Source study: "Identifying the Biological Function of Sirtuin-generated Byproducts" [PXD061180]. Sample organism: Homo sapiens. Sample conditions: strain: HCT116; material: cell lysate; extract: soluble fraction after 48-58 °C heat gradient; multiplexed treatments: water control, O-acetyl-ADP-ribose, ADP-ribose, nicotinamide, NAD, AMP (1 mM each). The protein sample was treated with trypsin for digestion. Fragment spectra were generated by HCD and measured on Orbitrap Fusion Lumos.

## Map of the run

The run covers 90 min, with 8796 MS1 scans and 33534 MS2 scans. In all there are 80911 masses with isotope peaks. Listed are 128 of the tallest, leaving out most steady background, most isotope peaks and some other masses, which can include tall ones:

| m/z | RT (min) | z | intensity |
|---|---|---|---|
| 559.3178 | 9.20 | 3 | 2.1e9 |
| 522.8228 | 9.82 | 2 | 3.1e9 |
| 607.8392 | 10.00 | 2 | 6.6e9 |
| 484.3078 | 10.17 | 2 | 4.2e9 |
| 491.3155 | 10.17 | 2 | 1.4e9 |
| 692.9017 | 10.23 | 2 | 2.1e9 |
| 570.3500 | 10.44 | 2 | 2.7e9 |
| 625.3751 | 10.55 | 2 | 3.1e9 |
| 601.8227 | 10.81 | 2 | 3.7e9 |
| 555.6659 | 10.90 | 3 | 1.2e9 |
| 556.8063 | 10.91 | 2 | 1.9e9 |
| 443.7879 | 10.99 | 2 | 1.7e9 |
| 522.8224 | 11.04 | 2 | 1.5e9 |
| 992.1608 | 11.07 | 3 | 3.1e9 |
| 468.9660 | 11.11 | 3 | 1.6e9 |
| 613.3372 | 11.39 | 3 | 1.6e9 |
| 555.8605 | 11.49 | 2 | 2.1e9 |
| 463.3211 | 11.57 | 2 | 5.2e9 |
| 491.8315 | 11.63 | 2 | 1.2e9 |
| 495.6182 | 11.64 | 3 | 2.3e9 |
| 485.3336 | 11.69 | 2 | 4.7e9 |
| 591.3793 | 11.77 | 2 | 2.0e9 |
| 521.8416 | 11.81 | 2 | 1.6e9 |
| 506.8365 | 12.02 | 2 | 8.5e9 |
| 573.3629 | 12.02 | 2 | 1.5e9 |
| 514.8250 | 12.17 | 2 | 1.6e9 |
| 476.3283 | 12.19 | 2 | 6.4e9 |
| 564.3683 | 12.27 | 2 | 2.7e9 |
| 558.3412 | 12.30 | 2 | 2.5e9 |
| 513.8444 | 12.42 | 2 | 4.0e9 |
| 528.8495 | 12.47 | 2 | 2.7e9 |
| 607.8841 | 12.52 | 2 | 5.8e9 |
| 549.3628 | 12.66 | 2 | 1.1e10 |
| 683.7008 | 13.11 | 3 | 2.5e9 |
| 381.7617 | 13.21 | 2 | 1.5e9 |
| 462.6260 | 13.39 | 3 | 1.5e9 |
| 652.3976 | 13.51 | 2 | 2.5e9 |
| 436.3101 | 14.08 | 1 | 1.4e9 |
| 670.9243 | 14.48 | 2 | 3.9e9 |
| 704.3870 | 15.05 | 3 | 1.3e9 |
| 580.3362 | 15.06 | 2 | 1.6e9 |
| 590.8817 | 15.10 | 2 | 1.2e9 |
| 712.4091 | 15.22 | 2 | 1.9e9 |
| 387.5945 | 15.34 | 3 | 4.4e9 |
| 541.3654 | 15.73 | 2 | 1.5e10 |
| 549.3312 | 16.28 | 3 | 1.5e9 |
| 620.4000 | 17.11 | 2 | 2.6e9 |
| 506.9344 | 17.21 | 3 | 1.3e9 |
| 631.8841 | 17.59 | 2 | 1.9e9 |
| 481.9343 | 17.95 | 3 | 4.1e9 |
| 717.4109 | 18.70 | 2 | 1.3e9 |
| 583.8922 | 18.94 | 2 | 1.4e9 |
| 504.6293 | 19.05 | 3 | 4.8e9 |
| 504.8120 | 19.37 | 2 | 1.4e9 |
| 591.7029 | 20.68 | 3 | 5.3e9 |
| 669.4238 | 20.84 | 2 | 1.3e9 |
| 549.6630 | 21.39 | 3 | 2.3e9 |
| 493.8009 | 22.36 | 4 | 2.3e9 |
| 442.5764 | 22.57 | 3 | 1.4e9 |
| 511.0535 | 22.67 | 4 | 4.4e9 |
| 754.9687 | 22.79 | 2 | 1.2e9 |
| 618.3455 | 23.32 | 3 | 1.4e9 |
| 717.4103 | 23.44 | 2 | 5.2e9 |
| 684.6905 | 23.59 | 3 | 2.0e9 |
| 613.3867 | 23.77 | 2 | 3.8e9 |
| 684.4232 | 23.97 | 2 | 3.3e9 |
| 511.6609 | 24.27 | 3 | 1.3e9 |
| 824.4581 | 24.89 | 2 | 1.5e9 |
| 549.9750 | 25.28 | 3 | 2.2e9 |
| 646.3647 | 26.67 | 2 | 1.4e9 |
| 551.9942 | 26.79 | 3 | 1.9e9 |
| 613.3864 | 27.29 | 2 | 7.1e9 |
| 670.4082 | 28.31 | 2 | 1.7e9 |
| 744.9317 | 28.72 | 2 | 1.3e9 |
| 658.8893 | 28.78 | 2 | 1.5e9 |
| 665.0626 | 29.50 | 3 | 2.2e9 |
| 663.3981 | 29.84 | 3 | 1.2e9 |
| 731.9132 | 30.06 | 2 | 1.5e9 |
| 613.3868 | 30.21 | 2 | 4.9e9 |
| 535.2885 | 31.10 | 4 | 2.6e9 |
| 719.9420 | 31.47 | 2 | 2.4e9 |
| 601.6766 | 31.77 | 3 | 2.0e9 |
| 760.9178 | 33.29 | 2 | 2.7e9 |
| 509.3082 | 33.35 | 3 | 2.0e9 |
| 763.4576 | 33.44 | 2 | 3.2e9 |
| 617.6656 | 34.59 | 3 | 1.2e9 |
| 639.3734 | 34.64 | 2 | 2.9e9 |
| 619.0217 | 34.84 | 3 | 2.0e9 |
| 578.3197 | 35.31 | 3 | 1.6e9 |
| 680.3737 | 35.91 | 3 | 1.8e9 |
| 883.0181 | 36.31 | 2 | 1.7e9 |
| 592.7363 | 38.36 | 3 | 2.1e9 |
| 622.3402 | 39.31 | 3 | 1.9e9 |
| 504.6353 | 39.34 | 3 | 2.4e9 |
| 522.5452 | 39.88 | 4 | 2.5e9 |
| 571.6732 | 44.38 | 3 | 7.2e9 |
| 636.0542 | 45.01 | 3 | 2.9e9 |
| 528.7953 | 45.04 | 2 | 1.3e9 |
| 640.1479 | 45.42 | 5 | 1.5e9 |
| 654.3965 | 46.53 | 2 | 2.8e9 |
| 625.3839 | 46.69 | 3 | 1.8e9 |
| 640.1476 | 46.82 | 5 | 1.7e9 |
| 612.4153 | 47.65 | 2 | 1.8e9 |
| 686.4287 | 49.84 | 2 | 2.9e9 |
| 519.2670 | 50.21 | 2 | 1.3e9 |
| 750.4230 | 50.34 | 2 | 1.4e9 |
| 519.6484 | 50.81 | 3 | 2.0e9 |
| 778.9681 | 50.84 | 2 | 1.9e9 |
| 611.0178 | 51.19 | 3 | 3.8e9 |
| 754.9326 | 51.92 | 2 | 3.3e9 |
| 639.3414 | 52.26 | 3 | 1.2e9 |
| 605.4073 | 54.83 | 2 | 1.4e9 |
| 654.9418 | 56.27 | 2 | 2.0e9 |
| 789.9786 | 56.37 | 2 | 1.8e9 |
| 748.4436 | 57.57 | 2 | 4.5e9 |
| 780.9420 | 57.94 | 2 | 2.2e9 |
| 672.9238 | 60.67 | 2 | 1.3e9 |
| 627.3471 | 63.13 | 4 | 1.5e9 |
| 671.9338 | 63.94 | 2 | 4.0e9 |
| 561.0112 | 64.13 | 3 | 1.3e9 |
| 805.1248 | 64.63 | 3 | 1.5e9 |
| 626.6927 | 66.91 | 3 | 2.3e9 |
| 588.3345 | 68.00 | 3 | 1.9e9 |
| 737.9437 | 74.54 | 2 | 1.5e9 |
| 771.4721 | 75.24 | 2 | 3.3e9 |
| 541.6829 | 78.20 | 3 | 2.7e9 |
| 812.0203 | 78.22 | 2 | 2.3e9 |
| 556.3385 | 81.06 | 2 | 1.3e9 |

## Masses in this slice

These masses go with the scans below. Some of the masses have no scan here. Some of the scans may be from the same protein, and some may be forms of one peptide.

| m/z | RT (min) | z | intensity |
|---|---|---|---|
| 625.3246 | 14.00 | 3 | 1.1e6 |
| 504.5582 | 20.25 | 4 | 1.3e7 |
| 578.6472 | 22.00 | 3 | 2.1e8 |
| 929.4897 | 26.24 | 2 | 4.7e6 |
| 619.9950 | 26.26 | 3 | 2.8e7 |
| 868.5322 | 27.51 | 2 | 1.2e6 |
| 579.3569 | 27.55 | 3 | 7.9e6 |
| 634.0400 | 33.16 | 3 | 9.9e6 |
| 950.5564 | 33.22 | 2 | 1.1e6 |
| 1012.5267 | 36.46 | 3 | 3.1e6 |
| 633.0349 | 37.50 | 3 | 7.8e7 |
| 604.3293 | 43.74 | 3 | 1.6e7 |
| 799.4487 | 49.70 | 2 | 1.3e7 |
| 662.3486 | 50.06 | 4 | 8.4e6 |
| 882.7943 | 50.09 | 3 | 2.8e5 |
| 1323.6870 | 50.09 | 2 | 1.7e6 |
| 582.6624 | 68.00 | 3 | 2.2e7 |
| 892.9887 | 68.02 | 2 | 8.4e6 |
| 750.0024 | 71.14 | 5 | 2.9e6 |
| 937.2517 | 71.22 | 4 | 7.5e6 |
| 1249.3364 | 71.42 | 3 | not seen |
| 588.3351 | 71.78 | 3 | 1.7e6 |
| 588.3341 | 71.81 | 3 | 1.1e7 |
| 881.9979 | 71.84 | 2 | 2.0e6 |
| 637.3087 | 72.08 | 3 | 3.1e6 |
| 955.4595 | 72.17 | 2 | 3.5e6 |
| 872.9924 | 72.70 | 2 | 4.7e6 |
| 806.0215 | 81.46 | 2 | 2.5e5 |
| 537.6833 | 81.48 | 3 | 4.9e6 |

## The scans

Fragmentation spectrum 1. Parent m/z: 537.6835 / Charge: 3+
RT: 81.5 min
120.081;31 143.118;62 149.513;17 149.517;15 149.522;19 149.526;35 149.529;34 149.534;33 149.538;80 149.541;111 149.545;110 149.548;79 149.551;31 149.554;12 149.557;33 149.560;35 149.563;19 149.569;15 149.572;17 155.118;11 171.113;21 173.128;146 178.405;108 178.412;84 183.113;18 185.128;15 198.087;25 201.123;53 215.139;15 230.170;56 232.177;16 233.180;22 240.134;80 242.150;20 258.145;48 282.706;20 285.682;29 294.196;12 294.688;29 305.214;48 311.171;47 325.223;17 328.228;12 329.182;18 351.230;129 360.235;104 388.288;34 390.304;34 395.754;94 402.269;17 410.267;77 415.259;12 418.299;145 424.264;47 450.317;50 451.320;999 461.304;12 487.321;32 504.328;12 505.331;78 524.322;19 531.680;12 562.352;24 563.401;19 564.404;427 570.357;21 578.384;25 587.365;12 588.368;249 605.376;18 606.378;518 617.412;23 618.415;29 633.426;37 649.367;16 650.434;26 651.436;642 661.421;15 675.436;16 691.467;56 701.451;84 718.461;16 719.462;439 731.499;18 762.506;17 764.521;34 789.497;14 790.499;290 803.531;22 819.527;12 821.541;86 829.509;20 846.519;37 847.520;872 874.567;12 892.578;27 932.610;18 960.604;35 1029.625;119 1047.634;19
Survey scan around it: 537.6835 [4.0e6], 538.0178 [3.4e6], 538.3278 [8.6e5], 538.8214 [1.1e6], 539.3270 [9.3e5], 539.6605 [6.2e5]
Best match: [+304.2071]-ISTLAGLSLK[+304.2071]
Estimated probability: 99%
Other contenders: n/a
Peak assignments:
y1 451.320
y2 564.404
y2^2+ 282.706
y3 651.436
y4 764.521
y5 821.541
y6 892.578
b1 418.299
b2 505.331
b3 606.378
b4 719.462
b5 790.499
b6 847.520
b7 960.604
b8 1047.634
y3-18 633.426
y5-18 803.531
y5-18^2+ 402.269
y6-18 874.567
b2-18 487.321
b3-18 588.368
b4-18 701.451
b6-18 829.509
b8-18 1029.625
a1 390.304
a3 578.384
a4 691.467
a5 762.506
a6 819.527
a7 932.610
precursor-18^3+ 531.680
internal GL-28 143.118
internal GL 171.113
internal LS-28 173.128
internal LS-18 183.113
internal LA 185.128
internal LS 201.123
internal TL 215.139
internal GLS-18 240.134
internal LAG 242.150
internal GLS 258.145
internal AGLS 329.182
tag ion 305.214

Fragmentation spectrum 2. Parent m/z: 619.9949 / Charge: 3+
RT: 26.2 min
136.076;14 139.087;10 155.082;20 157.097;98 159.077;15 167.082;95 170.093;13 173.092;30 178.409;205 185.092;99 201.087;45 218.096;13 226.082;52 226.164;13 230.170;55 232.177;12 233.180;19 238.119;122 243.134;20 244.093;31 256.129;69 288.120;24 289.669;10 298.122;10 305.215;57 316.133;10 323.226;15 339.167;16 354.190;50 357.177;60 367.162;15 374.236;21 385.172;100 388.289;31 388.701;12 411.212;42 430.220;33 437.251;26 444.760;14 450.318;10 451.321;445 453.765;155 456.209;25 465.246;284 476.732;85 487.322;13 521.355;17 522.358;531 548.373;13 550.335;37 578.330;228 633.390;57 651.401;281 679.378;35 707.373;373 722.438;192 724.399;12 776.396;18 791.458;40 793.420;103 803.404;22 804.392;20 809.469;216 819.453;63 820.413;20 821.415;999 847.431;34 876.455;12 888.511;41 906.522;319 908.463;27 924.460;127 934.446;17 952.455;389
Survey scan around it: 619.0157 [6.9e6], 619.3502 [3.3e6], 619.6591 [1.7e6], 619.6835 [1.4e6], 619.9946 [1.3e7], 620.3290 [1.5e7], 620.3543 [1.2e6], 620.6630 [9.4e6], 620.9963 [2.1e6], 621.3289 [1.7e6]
Best match: [+304.2071]-C[+57.0215]LENMPSAEAK[+304.2071]
Estimated probability: 99%
Other contenders: n/a
Peak assignments:
y1 451.321
y1^2+ 226.164
y2 522.358
y3 651.401
y4 722.438
y5 809.469
y6 906.522
y6^2+ 453.765
b1 465.246
b2 578.330
b3 707.373
b4 821.415
b5 952.455
y3-18 633.390
y5-18 791.458
y6-18 888.511
y6-18^2+ 444.760
b4-18 803.404
b4-17 804.392
b5-18 934.446
a1 437.251
a2 550.335
a3 679.378
a4 793.420
a5 924.460
internal PS-28 157.097
internal SA 159.077
internal PS-18 167.082
internal AE-28 173.092
internal PS 185.092
internal AE 201.087
internal EN-18 226.082
internal PSA-18 238.119
internal LE 243.134
internal EN 244.093
internal PSA 256.129
internal SAE 288.120
internal MPS-18 298.122
internal MPS 316.133
internal LEN-18 339.167
internal LEN 357.177
internal PSAE 385.172
internal PSAEA 456.209
tag ion 305.215

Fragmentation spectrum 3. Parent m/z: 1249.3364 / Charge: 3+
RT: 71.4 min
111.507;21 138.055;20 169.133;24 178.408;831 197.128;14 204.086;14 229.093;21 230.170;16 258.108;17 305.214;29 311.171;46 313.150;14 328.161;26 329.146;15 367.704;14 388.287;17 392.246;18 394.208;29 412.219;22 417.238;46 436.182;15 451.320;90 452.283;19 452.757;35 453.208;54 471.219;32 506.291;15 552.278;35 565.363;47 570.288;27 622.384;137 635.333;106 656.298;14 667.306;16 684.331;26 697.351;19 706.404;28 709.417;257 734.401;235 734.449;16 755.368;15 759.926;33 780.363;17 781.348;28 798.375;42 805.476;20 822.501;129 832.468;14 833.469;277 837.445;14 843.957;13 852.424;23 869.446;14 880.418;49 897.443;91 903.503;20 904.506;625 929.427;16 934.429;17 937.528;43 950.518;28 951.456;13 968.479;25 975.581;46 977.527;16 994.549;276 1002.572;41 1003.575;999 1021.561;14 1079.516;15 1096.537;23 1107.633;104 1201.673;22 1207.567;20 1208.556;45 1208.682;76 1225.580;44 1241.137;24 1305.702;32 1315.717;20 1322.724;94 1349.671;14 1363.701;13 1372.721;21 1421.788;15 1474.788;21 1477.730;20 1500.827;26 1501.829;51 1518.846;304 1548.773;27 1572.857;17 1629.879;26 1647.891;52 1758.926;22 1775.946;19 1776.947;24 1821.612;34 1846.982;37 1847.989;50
Best match: [+304.2071]-SNEVVAVPTNGTVNNVAQEPVNTLGDISGNK[+304.2071]
Estimated probability: 99%
Other contenders: n/a
Peak assignments:
y1 451.320
y2 565.363
y3 622.384
y4 709.417
y5 822.501
y6 937.528
y7 994.549
y8 1107.633
y9 1208.682
y10 1322.724
y11 1421.788
y12 1518.846
y12^2+ 759.926
y13 1647.891
y14 1775.946
y15 1846.982
b1 392.246
b2 506.291
b3 635.333
b4 734.401
b5 833.469
b6 904.506
b7 1003.575
b9 1201.673
b10 1315.717
b13 1572.857
y5-17 805.476
y7-17 977.527
y10-17 1305.702
y12-18 1500.827
y12-17 1501.829
y13-18 1629.879
y14-17 1758.926
y24-17^2+ 1363.701
a4 706.404
a7 975.581
internal VP-28 169.133
internal VP 197.128
internal NN 229.093
internal QE 258.108
internal PVN 311.171
internal PTN 313.150
internal VNN 328.161
internal AQE 329.146
internal VPTN 412.219
internal PTNGT 471.219
internal PTNGTV 570.288
tag ion 305.214
y14 isotope 1776.947
y15 isotope 1847.989

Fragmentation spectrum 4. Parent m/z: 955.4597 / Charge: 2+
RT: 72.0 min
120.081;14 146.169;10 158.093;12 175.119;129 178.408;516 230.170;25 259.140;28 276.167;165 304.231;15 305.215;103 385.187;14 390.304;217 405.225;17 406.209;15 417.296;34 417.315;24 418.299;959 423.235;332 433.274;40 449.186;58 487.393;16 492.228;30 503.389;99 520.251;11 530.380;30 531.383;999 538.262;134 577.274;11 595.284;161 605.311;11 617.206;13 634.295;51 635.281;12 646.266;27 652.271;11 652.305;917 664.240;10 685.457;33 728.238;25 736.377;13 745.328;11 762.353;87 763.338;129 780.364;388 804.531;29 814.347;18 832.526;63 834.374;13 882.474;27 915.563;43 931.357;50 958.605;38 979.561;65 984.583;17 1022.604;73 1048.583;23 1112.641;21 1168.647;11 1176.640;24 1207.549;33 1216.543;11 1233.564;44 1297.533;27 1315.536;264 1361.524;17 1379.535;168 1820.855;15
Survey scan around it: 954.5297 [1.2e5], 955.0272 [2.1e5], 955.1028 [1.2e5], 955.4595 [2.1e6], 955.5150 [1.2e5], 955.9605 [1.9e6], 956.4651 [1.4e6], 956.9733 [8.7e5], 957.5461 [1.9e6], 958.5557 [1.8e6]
Best match: [+304.2071]-IIPGFM[+15.9949]C[+47.9847]QGGDFTR
Estimated probability: 90%
Other contenders: n/a
Peak assignments:
y1 175.119
y2 276.167
y3 423.235
y4 538.262
y5 595.284
y6 652.305
y7 780.364
y8 931.357
y12 1379.535
b1 418.299
b2 531.383
b4 685.457
b5 832.526
b6 979.561
y1-17 158.093
y2-17 259.140
y3-18 405.225
y3-17 406.209
y4-18 520.251
y5-18 577.274
y6-18 634.295
y6-17 635.281
y7-18 762.353
y7-17 763.338
y12-64 1315.536
y12-18 1361.524
b6-64 915.563
a1 390.304
a2 503.389
a5 804.531
internal PGFM[+15.9949] 449.186
internal PGFM[+15.9949]C[+47.9847]Q 728.238
Imm-F 120.081
tag ion 305.215

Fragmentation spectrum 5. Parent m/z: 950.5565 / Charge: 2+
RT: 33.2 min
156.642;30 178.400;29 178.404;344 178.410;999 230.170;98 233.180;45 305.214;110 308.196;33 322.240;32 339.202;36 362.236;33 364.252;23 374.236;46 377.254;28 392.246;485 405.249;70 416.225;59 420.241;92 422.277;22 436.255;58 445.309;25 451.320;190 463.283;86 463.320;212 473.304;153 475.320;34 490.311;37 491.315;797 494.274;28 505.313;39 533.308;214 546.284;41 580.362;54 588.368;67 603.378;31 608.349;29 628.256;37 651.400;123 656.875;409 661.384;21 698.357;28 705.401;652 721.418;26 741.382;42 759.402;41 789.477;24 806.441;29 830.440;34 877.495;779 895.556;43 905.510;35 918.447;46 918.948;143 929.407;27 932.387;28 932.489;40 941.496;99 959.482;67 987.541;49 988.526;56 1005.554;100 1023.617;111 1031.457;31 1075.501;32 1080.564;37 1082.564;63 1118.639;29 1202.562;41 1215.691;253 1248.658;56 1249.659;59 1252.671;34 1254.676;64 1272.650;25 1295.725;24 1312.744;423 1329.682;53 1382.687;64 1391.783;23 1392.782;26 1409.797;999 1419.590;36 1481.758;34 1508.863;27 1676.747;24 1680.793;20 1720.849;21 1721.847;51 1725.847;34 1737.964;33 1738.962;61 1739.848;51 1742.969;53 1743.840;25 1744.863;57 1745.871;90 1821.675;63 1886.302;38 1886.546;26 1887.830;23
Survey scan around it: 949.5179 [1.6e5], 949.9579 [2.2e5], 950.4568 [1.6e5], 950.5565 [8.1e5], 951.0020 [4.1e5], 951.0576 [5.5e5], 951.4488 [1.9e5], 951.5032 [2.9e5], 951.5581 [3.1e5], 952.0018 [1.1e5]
Best match: [+304.2071]-SVPPPIQPEAEK[+304.2071]
Estimated probability: 99%
Other contenders: n/a
Peak assignments:
y1 451.320
y2 580.362
y3 651.400
y5 877.495
y6 1005.554
y7 1118.639
y8 1215.691
y8^2+ 608.349
y9 1312.744
y9^2+ 656.875
y10 1409.797
y10^2+ 705.401
y11 1508.863
b1 392.246
b2 491.315
b3 588.368
b6 895.556
b7 1023.617
y6-18 987.541
y6-17 988.526
y6-18^2+ 494.274
y9-17 1295.725
y10-18 1391.783
b2-18 473.304
a1 364.252
a2 463.320
internal PPI 308.196
internal PIQ 339.202
internal PPPI 405.249
internal PPIQ 436.255
internal PPPIQ 533.308
tag ion 305.214
y10-18 isotope 1392.782

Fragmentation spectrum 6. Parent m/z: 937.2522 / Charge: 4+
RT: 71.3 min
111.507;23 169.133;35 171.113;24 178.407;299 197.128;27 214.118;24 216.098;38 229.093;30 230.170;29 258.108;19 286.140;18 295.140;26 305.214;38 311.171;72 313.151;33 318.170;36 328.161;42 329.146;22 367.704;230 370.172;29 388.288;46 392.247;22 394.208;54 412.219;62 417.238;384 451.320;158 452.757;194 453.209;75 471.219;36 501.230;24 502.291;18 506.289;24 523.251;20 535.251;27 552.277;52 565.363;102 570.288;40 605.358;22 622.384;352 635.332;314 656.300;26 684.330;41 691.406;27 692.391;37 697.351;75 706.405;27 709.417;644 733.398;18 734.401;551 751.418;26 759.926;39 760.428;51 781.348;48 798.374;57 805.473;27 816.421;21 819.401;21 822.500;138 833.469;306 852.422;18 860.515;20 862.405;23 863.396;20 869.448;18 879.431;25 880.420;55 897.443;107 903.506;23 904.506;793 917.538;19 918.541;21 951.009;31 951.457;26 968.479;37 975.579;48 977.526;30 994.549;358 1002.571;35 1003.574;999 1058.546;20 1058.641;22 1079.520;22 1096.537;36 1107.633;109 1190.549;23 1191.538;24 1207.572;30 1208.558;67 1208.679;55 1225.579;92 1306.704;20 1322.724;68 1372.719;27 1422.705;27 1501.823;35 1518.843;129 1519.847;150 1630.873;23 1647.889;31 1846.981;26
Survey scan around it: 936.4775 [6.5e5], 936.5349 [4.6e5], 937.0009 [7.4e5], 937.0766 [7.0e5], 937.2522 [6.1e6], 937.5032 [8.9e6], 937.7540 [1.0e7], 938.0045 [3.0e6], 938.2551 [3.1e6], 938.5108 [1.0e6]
The same neutral mass as scan 3, at another charge and at about the same time. Shared peaks include that scan's y7, y8, y9, y10, y12, y12^2+, y13 and y15.
Best match: [+304.2071]-SNEVVAVPTNGTVNNVAQEPVNTLGDISGNK[+304.2071]
Estimated probability: 99%
Other contenders: n/a
Peak assignments:
y1 451.320
y2 565.363
y3 622.384
y4 709.417
y5 822.500
y7 994.549
y8 1107.633
y9 1208.679
y10 1322.724
y12 1518.843
y12^2+ 759.926
y13 1647.889
y15 1846.981
b1 392.247
b2 506.289
b3 635.332
b4 734.401
b5 833.469
b6 904.506
b7 1003.574
y3-17 605.358
y4-18 691.406
y4-17 692.391
y5-17 805.473
y7-17 977.526
y12-17 1501.823
y12-17^2+ 751.418
y13-17 1630.873
a4 706.405
a7 975.579
internal VP-28 169.133
internal VA 171.113
internal VP 197.128
internal VN 214.118
internal TN 216.098
internal NN 229.093
internal QE 258.108
internal LGD 286.140
internal PTN-18 295.140
internal PVN 311.171
internal PTN 313.151
internal VNN 328.161
internal AQE 329.146
internal PTNG 370.172
internal VPTN 412.219
internal PTNGT 471.219
internal PTNGTV 570.288
tag ion 305.214
y12^2+ isotope 760.428
y12 isotope 1519.847

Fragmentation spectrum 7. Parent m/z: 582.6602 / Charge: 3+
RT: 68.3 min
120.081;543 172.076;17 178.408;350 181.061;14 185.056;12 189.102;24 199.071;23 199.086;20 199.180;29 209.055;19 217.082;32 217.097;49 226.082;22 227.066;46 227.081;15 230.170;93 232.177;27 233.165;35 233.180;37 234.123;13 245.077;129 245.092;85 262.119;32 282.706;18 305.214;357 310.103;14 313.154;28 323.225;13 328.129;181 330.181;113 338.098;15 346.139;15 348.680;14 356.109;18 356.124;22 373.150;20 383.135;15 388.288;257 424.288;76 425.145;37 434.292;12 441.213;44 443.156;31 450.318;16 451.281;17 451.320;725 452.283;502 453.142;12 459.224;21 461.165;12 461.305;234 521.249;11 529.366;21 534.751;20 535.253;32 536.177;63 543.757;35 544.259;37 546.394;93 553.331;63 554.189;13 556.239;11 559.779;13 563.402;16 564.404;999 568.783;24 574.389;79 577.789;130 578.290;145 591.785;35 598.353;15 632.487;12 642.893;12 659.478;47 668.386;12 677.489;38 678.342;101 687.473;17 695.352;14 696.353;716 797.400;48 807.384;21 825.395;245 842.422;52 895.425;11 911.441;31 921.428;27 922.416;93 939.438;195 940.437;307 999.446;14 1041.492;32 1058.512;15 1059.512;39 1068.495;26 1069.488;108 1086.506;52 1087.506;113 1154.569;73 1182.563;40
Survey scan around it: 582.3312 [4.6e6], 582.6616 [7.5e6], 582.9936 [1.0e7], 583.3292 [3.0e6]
Best match: [+304.2071]-FEDEN[-17.0265]FILK[+304.2071]
Estimated probability: 50%
Other contenders: n/a
Peak assignments:
y1 451.320
y2 564.404
y2^2+ 282.706
y3 677.489
b1 452.283
b3 696.353
b4 825.395
b5 922.416
b6 1069.488
b7 1182.563
y1-17 434.292
y2-18 546.394
y3-18 659.478
b3-18 678.342
b4-18 807.384
a1 424.288
a2 553.331
a4 797.400
a6 1041.492
a7 1154.569
internal EN[-17.0265]-28 199.071
internal EN[-17.0265]-18 209.055
internal ED-28 217.082
internal N[-17.0265]F-28 217.097
internal EN[-17.0265] 227.066
internal ED 245.077
internal N[-17.0265]F 245.092
Imm-F 120.081
tag ion 305.214

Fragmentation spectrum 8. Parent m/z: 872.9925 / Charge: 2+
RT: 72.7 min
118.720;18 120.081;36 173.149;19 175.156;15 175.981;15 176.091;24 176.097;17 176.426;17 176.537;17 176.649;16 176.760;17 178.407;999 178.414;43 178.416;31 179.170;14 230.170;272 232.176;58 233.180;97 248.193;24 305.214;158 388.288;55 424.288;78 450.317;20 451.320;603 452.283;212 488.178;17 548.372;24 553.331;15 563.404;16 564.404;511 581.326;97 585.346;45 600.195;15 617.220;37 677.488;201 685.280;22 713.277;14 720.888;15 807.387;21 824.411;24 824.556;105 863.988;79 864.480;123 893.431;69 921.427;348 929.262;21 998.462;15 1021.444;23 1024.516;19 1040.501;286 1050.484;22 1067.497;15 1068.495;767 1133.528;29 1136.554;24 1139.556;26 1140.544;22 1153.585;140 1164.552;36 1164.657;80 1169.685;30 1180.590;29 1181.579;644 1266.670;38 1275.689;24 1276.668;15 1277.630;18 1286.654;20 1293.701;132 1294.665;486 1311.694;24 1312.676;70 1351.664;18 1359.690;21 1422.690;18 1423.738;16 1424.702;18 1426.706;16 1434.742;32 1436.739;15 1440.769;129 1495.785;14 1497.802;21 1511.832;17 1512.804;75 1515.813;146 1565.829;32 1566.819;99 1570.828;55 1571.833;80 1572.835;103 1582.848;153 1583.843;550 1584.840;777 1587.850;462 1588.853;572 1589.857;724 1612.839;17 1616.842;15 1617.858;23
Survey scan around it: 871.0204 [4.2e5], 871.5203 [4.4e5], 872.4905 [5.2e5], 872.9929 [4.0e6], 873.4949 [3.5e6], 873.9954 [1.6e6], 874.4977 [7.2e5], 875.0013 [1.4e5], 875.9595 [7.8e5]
Best match: [+304.2071]-FED[-18.0106]ENFILK[+304.2071]
Estimated probability: 55%
Other contenders: [+304.2071]-FEDE[-18.0106]NFILK[+304.2071] (prob. 30%)
Peak assignments (first sequence):
y1 451.320
y2 564.404
y3 677.488
y4 824.556
y7 1164.657
y8 1293.701
b1 452.283
b2 581.326
b4 807.387
b5 921.427
b6 1068.495
b7 1181.579
b8 1294.665
y8-18 1275.689
b6-18 1050.484
b7-17 1164.552
b8-17 1277.630
a1 424.288
a2 553.331
a5 893.431
a6 1040.501
a7 1153.585
a8 1266.670
precursor-18^2+ 863.988
precursor-17^2+ 864.480
internal D[-18.0106]ENF 488.178
Imm-F 120.081
tag ion 305.214

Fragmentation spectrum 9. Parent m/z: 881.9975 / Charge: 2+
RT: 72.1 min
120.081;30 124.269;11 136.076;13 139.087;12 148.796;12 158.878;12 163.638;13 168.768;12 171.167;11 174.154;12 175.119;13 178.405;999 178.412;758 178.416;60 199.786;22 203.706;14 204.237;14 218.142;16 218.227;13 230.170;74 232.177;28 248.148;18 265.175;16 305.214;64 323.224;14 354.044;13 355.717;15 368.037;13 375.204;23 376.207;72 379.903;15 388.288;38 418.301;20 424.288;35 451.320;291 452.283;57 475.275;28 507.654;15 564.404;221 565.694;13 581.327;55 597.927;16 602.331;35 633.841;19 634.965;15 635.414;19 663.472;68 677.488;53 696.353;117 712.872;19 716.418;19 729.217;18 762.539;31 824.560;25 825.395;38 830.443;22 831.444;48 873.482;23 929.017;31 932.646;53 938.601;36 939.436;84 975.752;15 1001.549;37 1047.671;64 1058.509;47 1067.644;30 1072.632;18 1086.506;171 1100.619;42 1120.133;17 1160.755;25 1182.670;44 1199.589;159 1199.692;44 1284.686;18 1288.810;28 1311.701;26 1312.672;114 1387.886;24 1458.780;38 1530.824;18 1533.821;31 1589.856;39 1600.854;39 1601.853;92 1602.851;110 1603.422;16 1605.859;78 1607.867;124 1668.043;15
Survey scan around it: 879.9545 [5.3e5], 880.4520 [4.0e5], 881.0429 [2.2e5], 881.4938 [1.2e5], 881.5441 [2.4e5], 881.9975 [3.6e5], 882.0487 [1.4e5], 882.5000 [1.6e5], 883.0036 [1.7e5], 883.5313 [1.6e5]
Best match: [+304.2071]-FEDENFILK[+304.2071]
Estimated probability: 99%
Other contenders: n/a
Peak assignments:
y1 451.320
y2 564.404
y3 677.488
y4 824.560
y5 938.601
y6 1067.644
y7 1182.670
y8 1311.701
b1 452.283
b2 581.327
b3 696.353
b4 825.395
b5 939.436
b6 1086.506
b7 1199.589
b8 1312.672
a1 424.288
a6 1058.509
a8 1284.686
precursor-17^2+ 873.482
internal NFI 375.204
Imm-F 120.081
tag ion 305.214

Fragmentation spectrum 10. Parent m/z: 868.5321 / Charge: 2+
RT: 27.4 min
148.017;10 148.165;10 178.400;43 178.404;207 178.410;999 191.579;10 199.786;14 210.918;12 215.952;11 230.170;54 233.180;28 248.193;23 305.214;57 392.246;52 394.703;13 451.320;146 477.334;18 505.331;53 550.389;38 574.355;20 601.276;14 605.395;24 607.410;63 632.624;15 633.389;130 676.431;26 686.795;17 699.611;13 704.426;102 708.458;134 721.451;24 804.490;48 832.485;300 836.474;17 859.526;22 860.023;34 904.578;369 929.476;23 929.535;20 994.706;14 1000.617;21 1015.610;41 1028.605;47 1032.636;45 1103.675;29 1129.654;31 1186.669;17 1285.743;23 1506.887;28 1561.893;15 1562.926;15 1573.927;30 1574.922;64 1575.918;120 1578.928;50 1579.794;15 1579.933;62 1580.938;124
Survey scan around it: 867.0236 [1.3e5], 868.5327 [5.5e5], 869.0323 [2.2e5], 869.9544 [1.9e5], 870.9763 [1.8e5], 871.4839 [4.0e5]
Best match: [+304.2071]-SLQAQPVTGVK[+304.2071]
Estimated probability: 99%
Other contenders: n/a
Peak assignments:
y1 451.320
y2 550.389
y3 607.410
y4 708.458
y6 904.578
y7 1032.636
y8 1103.675
b1 392.246
b2 505.331
b3 633.389
b4 704.426
b5 832.485
b6 929.535
b7 1028.605
b8 1129.654
b9 1186.669
b10 1285.743
y7-17 1015.610
a2 477.334
a3 605.395
a4 676.431
a5 804.490
a7 1000.617
precursor-18^2+ 859.526
precursor-17^2+ 860.023
tag ion 305.214

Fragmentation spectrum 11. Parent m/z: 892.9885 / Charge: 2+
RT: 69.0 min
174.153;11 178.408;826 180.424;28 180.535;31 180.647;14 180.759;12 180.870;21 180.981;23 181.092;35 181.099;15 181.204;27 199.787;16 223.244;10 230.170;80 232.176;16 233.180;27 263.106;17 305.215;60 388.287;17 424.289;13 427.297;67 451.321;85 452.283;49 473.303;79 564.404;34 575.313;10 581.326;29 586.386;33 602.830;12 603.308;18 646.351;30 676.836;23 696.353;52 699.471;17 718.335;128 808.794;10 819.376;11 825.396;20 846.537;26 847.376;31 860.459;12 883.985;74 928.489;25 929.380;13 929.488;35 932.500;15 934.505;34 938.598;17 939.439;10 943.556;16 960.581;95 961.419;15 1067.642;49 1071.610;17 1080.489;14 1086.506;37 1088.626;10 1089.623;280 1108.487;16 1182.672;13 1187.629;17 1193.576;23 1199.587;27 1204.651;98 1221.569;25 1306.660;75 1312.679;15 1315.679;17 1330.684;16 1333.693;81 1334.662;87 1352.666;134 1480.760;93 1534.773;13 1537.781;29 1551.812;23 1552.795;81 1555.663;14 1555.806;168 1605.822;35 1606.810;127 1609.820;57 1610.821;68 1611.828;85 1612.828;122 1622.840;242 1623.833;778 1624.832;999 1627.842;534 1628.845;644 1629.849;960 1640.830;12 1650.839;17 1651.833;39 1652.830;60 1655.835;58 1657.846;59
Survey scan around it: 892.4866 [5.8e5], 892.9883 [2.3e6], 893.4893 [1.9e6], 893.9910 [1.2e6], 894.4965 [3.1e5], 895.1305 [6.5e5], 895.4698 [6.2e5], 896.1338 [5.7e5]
Best match: unassigned

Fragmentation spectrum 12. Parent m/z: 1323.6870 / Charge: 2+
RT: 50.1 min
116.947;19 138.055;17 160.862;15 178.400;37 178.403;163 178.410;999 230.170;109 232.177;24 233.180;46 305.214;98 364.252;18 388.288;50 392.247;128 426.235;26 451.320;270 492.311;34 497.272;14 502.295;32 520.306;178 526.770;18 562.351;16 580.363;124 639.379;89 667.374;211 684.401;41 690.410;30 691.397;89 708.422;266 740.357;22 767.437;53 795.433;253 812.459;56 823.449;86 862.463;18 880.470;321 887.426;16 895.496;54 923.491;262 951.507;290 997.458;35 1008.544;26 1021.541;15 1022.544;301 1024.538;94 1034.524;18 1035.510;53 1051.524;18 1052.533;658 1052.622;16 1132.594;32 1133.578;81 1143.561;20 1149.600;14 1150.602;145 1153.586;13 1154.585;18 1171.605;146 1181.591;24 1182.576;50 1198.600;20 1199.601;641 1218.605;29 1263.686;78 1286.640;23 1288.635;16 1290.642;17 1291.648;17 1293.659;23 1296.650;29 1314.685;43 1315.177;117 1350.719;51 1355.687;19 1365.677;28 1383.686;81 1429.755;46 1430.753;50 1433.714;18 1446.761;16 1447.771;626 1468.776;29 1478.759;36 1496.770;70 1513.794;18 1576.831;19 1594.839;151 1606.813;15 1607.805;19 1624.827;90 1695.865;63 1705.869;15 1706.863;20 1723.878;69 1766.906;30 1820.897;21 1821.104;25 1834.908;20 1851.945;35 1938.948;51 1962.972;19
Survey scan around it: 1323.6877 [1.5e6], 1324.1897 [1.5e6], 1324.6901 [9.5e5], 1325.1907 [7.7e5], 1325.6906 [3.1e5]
Best match: [+304.2071]-SQFQQEFPSLQAAGDQEK[+304.2071]
Estimated probability: 99%
Other contenders: n/a
Peak assignments:
y1 451.320
y2 580.363
y3 708.422
y4 823.449
y5 880.470
y6 951.507
y7 1022.544
y8 1150.602
y9 1263.686
y10 1350.719
y11 1447.771
y12 1594.839
y13 1723.878
y14 1851.945
b1 392.247
b2 520.306
b3 667.374
b4 795.433
b5 923.491
b6 1052.533
b7 1199.601
b8 1296.650
b9 1383.686
b10 1496.770
b11 1624.827
b12 1695.865
b13 1766.906
b15 1938.948
y2-18 562.351
y3-18 690.410
y3-17 691.397
y5-18 862.463
y8-18 1132.594
y8-17 1133.578
y11-18 1429.755
y11-17 1430.753
y12-18 1576.831
y13-18 1705.869
y13-17 1706.863
y14-17 1834.908
y15-17 1962.972
b2-18 502.295
b6-18 1034.524
b6-17 1035.510
b7-18 1181.591
b7-17 1182.576
b9-18 1365.677
b10-18 1478.759
b11-18 1606.813
b11-17 1607.805
a1 364.252
a2 492.311
a3 639.379
a4 767.437
a5 895.496
a6 1024.538
a7 1171.605
a9 1355.687
a10 1468.776
precursor-18^2+ 1314.685
precursor-17^2+ 1315.177
internal PSLQ 426.235
internal PSLQA 497.272
tag ion 305.214

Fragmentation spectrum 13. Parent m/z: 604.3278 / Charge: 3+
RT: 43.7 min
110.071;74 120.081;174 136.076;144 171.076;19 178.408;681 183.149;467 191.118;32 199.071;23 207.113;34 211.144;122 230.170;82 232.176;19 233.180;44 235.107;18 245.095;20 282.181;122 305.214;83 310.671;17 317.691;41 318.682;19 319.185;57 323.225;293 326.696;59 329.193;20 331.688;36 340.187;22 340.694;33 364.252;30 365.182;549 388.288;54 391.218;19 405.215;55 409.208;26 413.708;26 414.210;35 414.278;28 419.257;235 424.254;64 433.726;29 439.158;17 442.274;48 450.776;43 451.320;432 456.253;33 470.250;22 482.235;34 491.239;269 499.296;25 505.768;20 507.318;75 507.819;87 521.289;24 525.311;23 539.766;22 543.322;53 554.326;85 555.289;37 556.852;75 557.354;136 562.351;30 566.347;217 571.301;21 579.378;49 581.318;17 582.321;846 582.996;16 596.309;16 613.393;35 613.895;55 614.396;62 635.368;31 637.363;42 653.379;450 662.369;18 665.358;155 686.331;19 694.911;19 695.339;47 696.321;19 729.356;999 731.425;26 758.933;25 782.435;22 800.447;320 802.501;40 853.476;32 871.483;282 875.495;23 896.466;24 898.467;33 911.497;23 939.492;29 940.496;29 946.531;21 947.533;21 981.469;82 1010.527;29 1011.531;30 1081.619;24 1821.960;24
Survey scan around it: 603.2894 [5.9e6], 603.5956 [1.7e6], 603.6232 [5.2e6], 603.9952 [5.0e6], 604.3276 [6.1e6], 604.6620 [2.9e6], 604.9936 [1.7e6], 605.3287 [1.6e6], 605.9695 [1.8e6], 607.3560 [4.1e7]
Best match: [+304.2071]-NYM[+15.9949]PLAFSDK[+304.2071] via the M+1 peak
Estimated probability: 99%
Other contenders: n/a
Peak assignments:
y1 451.320
y2 566.347
y3 653.379
y4 800.447
y5 871.483
y7 1081.619
b1 419.257
b2 582.321
b3 729.356
b5 939.492
b6 1010.527
y3-18 635.368
y3-17^2+ 318.682
y4-18 782.435
y5-18 853.476
b3-64 665.358
b5-64 875.495
b6-64 946.531
a2 554.326
a5 911.497
internal PL-28 183.149
internal FS-28 207.113
internal PL 211.144
internal FS 235.107
internal M[+15.9949]P 245.095
internal PLA 282.181
Imm-F 120.081
Imm-Y 136.076
tag ion 305.214
y3-17^2+ isotope 319.185
b5 isotope 940.496
b6-64 isotope 947.533
b6 isotope 1011.531

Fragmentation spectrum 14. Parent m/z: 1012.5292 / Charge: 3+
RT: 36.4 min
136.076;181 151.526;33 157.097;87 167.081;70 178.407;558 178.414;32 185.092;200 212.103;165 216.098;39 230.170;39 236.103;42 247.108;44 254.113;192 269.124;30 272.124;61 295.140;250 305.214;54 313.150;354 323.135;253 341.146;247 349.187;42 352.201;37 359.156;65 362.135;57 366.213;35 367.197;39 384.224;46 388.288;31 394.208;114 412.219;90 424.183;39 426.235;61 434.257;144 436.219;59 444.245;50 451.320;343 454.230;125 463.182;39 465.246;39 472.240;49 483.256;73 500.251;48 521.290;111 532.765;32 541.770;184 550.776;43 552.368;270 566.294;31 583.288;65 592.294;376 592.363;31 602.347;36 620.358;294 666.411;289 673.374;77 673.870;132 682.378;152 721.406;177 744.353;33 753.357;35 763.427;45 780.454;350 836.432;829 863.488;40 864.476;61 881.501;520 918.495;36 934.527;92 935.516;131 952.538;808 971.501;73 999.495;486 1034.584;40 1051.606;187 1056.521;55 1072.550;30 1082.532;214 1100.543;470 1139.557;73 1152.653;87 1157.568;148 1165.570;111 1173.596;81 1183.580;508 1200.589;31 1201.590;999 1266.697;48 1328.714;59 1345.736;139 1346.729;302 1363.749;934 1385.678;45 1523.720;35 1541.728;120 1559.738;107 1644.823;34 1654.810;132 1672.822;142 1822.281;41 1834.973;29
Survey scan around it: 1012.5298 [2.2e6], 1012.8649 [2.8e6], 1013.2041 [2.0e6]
Best match: [+304.2071]-ESVTDYTTPSSSLPNTVATNNTK[+304.2071]
Estimated probability: 99%
Other contenders: n/a
Peak assignments:
y1 451.320
y2 552.368
y3 666.411
y4 780.454
y5 881.501
y6 952.538
y7 1051.606
y8 1152.653
y9 1266.697
y10 1363.749
y10^2+ 682.378
y15 1834.973
b1 434.257
b2 521.290
b3 620.358
b4 721.406
b5 836.432
b6 999.495
b7 1100.543
b8 1201.590
b10 1385.678
b12 1559.738
b13 1672.822
y4-17 763.427
y5-18 863.488
y5-17 864.476
y6-18 934.527
y6-17 935.516
y7-17 1034.584
y10-18 1345.736
y10-17 1346.729
y10-18^2+ 673.374
y10-17^2+ 673.870
b3-18 602.347
b7-18 1082.532
b8-18 1183.580
b12-18 1541.728
b13-18 1654.810
a3 592.363
a6 971.501
a7 1072.550
a8 1173.596
a13 1644.823
internal PS-28 157.097
internal PS-18 167.081
internal PS 185.092
internal PN 212.103
internal NT 216.098
internal PSS-18 254.113
internal PSS 272.124
internal PNT-18 295.140
internal PNT 313.150
internal PSSS 359.156
internal SLPN 412.219
internal LPNT 426.235
internal PSSSL 472.240
internal PNTVA 483.256
Imm-Y 136.076
tag ion 305.214

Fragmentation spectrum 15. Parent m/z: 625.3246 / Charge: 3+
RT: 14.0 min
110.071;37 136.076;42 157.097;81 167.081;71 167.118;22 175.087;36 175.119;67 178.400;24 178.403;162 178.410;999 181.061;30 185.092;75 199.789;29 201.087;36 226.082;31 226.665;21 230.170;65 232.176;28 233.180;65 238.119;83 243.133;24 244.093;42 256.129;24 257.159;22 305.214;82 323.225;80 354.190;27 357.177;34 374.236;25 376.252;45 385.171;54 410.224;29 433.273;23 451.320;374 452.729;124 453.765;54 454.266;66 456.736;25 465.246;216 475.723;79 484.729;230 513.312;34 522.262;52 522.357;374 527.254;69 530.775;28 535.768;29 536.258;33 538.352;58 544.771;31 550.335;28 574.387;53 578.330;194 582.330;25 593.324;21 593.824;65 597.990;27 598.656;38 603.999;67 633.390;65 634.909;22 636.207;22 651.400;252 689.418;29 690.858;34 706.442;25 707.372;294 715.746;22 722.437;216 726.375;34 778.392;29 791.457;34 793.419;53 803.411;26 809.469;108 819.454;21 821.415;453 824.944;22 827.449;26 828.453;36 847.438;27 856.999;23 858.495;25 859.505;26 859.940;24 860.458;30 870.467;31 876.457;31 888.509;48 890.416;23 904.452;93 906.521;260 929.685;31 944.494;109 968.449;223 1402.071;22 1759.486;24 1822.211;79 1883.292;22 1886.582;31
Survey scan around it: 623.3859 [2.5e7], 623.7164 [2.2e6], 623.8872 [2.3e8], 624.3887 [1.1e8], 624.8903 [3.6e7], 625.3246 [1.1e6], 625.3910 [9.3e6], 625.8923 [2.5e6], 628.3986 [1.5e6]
Compared with scan 2, the neutral mass is about 15.99 Da heavier. Recurring here: scan 2's b4, y1, y2, y3, y4, y5, y6 and y6^2+. Shifted by that mass: scan 2's b5 to 968.449.
Best match: [+304.2071]-C[+57.0215]LENM[+15.9949]PSAEAK[+304.2071]
Estimated probability: 99%
Other contenders: n/a
Peak assignments:
y1 451.320
y2 522.357
y3 651.400
y4 722.437
y5 809.469
y6 906.521
y6^2+ 453.765
b1 465.246
b2 578.330
b3 707.372
b4 821.415
b5 968.449
y3-18 633.390
y5-18 791.457
y6-18 888.509
b4-18 803.411
b5-64 904.452
a2 550.335
a4 793.419
internal PS-28 157.097
internal PS-18 167.081
internal PS 185.092
internal AE 201.087
internal EN-18 226.082
internal PSA-18 238.119
internal LE 243.133
internal EN 244.093
internal PSA 256.129
internal LEN 357.177
internal PSAE 385.171
tag ion 305.214

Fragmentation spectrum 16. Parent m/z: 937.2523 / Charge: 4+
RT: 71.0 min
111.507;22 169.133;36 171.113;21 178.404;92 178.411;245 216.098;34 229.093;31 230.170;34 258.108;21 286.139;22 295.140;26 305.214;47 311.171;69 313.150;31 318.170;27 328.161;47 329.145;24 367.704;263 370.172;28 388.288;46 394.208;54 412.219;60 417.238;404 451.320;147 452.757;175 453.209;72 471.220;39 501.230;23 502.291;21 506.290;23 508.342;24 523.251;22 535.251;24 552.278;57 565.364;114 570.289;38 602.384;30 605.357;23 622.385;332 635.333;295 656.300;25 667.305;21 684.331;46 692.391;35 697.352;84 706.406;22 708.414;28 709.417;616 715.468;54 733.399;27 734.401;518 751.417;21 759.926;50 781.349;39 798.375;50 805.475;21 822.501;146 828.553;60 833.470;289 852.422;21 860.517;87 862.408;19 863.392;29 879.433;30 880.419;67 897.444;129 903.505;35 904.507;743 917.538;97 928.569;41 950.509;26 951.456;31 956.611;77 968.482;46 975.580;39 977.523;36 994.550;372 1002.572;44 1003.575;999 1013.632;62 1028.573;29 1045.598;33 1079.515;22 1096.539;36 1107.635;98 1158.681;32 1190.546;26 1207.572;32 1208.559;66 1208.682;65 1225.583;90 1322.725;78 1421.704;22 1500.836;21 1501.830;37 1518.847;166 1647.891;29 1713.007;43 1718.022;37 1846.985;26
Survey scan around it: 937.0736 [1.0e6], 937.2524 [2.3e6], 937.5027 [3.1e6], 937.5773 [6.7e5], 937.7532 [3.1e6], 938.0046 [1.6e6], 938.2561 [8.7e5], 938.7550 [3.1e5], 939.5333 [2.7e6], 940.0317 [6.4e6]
The same precursor as scan 6 and at about the same time. The peaks in common include scan 6's y7, y8, y9, y10, y12, y12^2+, y13 and y15.
Best match: [+304.2071]-SNEVVAVPTNGTVNNVAQEPVNTLGDISGNK[+304.2071]
Estimated probability: 99%
Other contenders: n/a
Peak assignments:
y1 451.320
y2 565.364
y3 622.385
y4 709.417
y5 822.501
y7 994.550
y8 1107.635
y9 1208.682
y10 1322.725
y12 1518.847
y12^2+ 759.926
y13 1647.891
y15 1846.985
b2 506.290
b3 635.333
b4 734.401
b5 833.470
b6 904.507
b7 1003.575
y3-17 605.357
y4-17 692.391
y5-17 805.475
y7-17 977.523
y12-18 1500.836
y12-17 1501.830
y12-17^2+ 751.417
a4 706.406
a7 975.580
internal VA 171.113
internal TN 216.098
internal NN 229.093
internal QE 258.108
internal LGD 286.139
internal PTN-18 295.140
internal PVN 311.171
internal PTN 313.150
internal VNN 328.161
internal AQE 329.145
internal PTNG 370.172
internal VPTN 412.219
internal PTNGT 471.220
internal PTNGTV 570.289
tag ion 305.214

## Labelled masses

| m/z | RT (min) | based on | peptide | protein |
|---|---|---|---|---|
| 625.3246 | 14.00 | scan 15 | [+304.2071]-C[+57.0215]LENM[+15.9949]PSAEAK[+304.2071] | DCTN4 |
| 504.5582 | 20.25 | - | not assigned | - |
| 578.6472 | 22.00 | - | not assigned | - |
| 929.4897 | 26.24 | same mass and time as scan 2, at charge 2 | [+304.2071]-C[+57.0215]LENMPSAEAK[+304.2071] | DCTN4 |
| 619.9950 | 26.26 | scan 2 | [+304.2071]-C[+57.0215]LENMPSAEAK[+304.2071] | DCTN4 |
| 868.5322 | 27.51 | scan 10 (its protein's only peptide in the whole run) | [+304.2071]-SLQAQPVTGVK[+304.2071] | ADGRA3 (rests on one peptide) |
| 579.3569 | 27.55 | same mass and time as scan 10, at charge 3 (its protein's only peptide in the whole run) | [+304.2071]-SLQAQPVTGVK[+304.2071] | ADGRA3 (rests on one peptide) |
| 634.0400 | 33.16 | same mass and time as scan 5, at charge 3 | [+304.2071]-SVPPPIQPEAEK[+304.2071] | PRRC2C |
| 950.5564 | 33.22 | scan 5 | [+304.2071]-SVPPPIQPEAEK[+304.2071] | PRRC2C |
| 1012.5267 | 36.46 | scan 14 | [+304.2071]-ESVTDYTTPSSSLPNTVATNNTK[+304.2071] | PRRC2C |
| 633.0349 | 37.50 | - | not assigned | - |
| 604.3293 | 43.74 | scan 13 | [+304.2071]-NYM[+15.9949]PLAFSDK[+304.2071] via the M+1 peak | DCTN4 |
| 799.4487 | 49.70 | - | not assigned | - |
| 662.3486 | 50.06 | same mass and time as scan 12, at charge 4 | [+304.2071]-SQFQQEFPSLQAAGDQEK[+304.2071] | PRRC2C |
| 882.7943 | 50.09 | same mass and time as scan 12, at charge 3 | [+304.2071]-SQFQQEFPSLQAAGDQEK[+304.2071] | PRRC2C |
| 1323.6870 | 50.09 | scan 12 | [+304.2071]-SQFQQEFPSLQAAGDQEK[+304.2071] | PRRC2C |
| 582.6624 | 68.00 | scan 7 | [+304.2071]-FEDEN[-17.0265]FILK[+304.2071] (only a guess) | PPIA, if the peptide is right |
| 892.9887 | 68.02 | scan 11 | not assigned | - |
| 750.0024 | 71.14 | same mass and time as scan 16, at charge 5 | [+304.2071]-SNEVVAVPTNGTVNNVAQEPVNTLGDISGNK[+304.2071] | PRRC2C |
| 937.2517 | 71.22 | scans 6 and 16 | [+304.2071]-SNEVVAVPTNGTVNNVAQEPVNTLGDISGNK[+304.2071] | PRRC2C |
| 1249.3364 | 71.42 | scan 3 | [+304.2071]-SNEVVAVPTNGTVNNVAQEPVNTLGDISGNK[+304.2071] | PRRC2C |
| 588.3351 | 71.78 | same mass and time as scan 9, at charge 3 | [+304.2071]-FEDENFILK[+304.2071] | PPIA |
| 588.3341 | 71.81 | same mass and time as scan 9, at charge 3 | [+304.2071]-FEDENFILK[+304.2071] | PPIA |
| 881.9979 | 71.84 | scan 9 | [+304.2071]-FEDENFILK[+304.2071] | PPIA |
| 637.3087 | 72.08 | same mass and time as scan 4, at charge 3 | [+304.2071]-IIPGFM[+15.9949]C[+47.9847]QGGDFTR | PPIA (or a close relative) |
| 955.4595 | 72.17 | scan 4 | [+304.2071]-IIPGFM[+15.9949]C[+47.9847]QGGDFTR | PPIA (or a close relative) |
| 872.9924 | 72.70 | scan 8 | [+304.2071]-FED[-18.0106]ENFILK[+304.2071] (site uncertain) | PPIA |
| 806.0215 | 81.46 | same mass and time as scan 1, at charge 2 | [+304.2071]-ISTLAGLSLK[+304.2071] | DCTN4 |
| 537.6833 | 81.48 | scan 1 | [+304.2071]-ISTLAGLSLK[+304.2071] | DCTN4 |

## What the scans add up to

- Scans 1, 2, 13 and 15: 3 peptides of Dynactin subunit 4 (DCTN4, Q9UJW0). These scans cover residues 54-64, 172-181 and 197-206 of its 460 residues.
- Scans 3, 5, 6, 12, 14 and 16: 4 peptides of Protein PRRC2C (PRRC2C, Q9Y520). These scans cover residues 137-154, 1075-1086, 1449-1479 and 2185-2207 of its 2896 residues.
- Scans 4, 8 and 9: 2 peptides of Peptidyl-prolyl cis-trans isomerase A (PPIA, P62937). These scans cover residues 56-69 and 83-91 of its 165 residues. 1 of the peptides could also come from a close relative. Scan 7 may belong here too.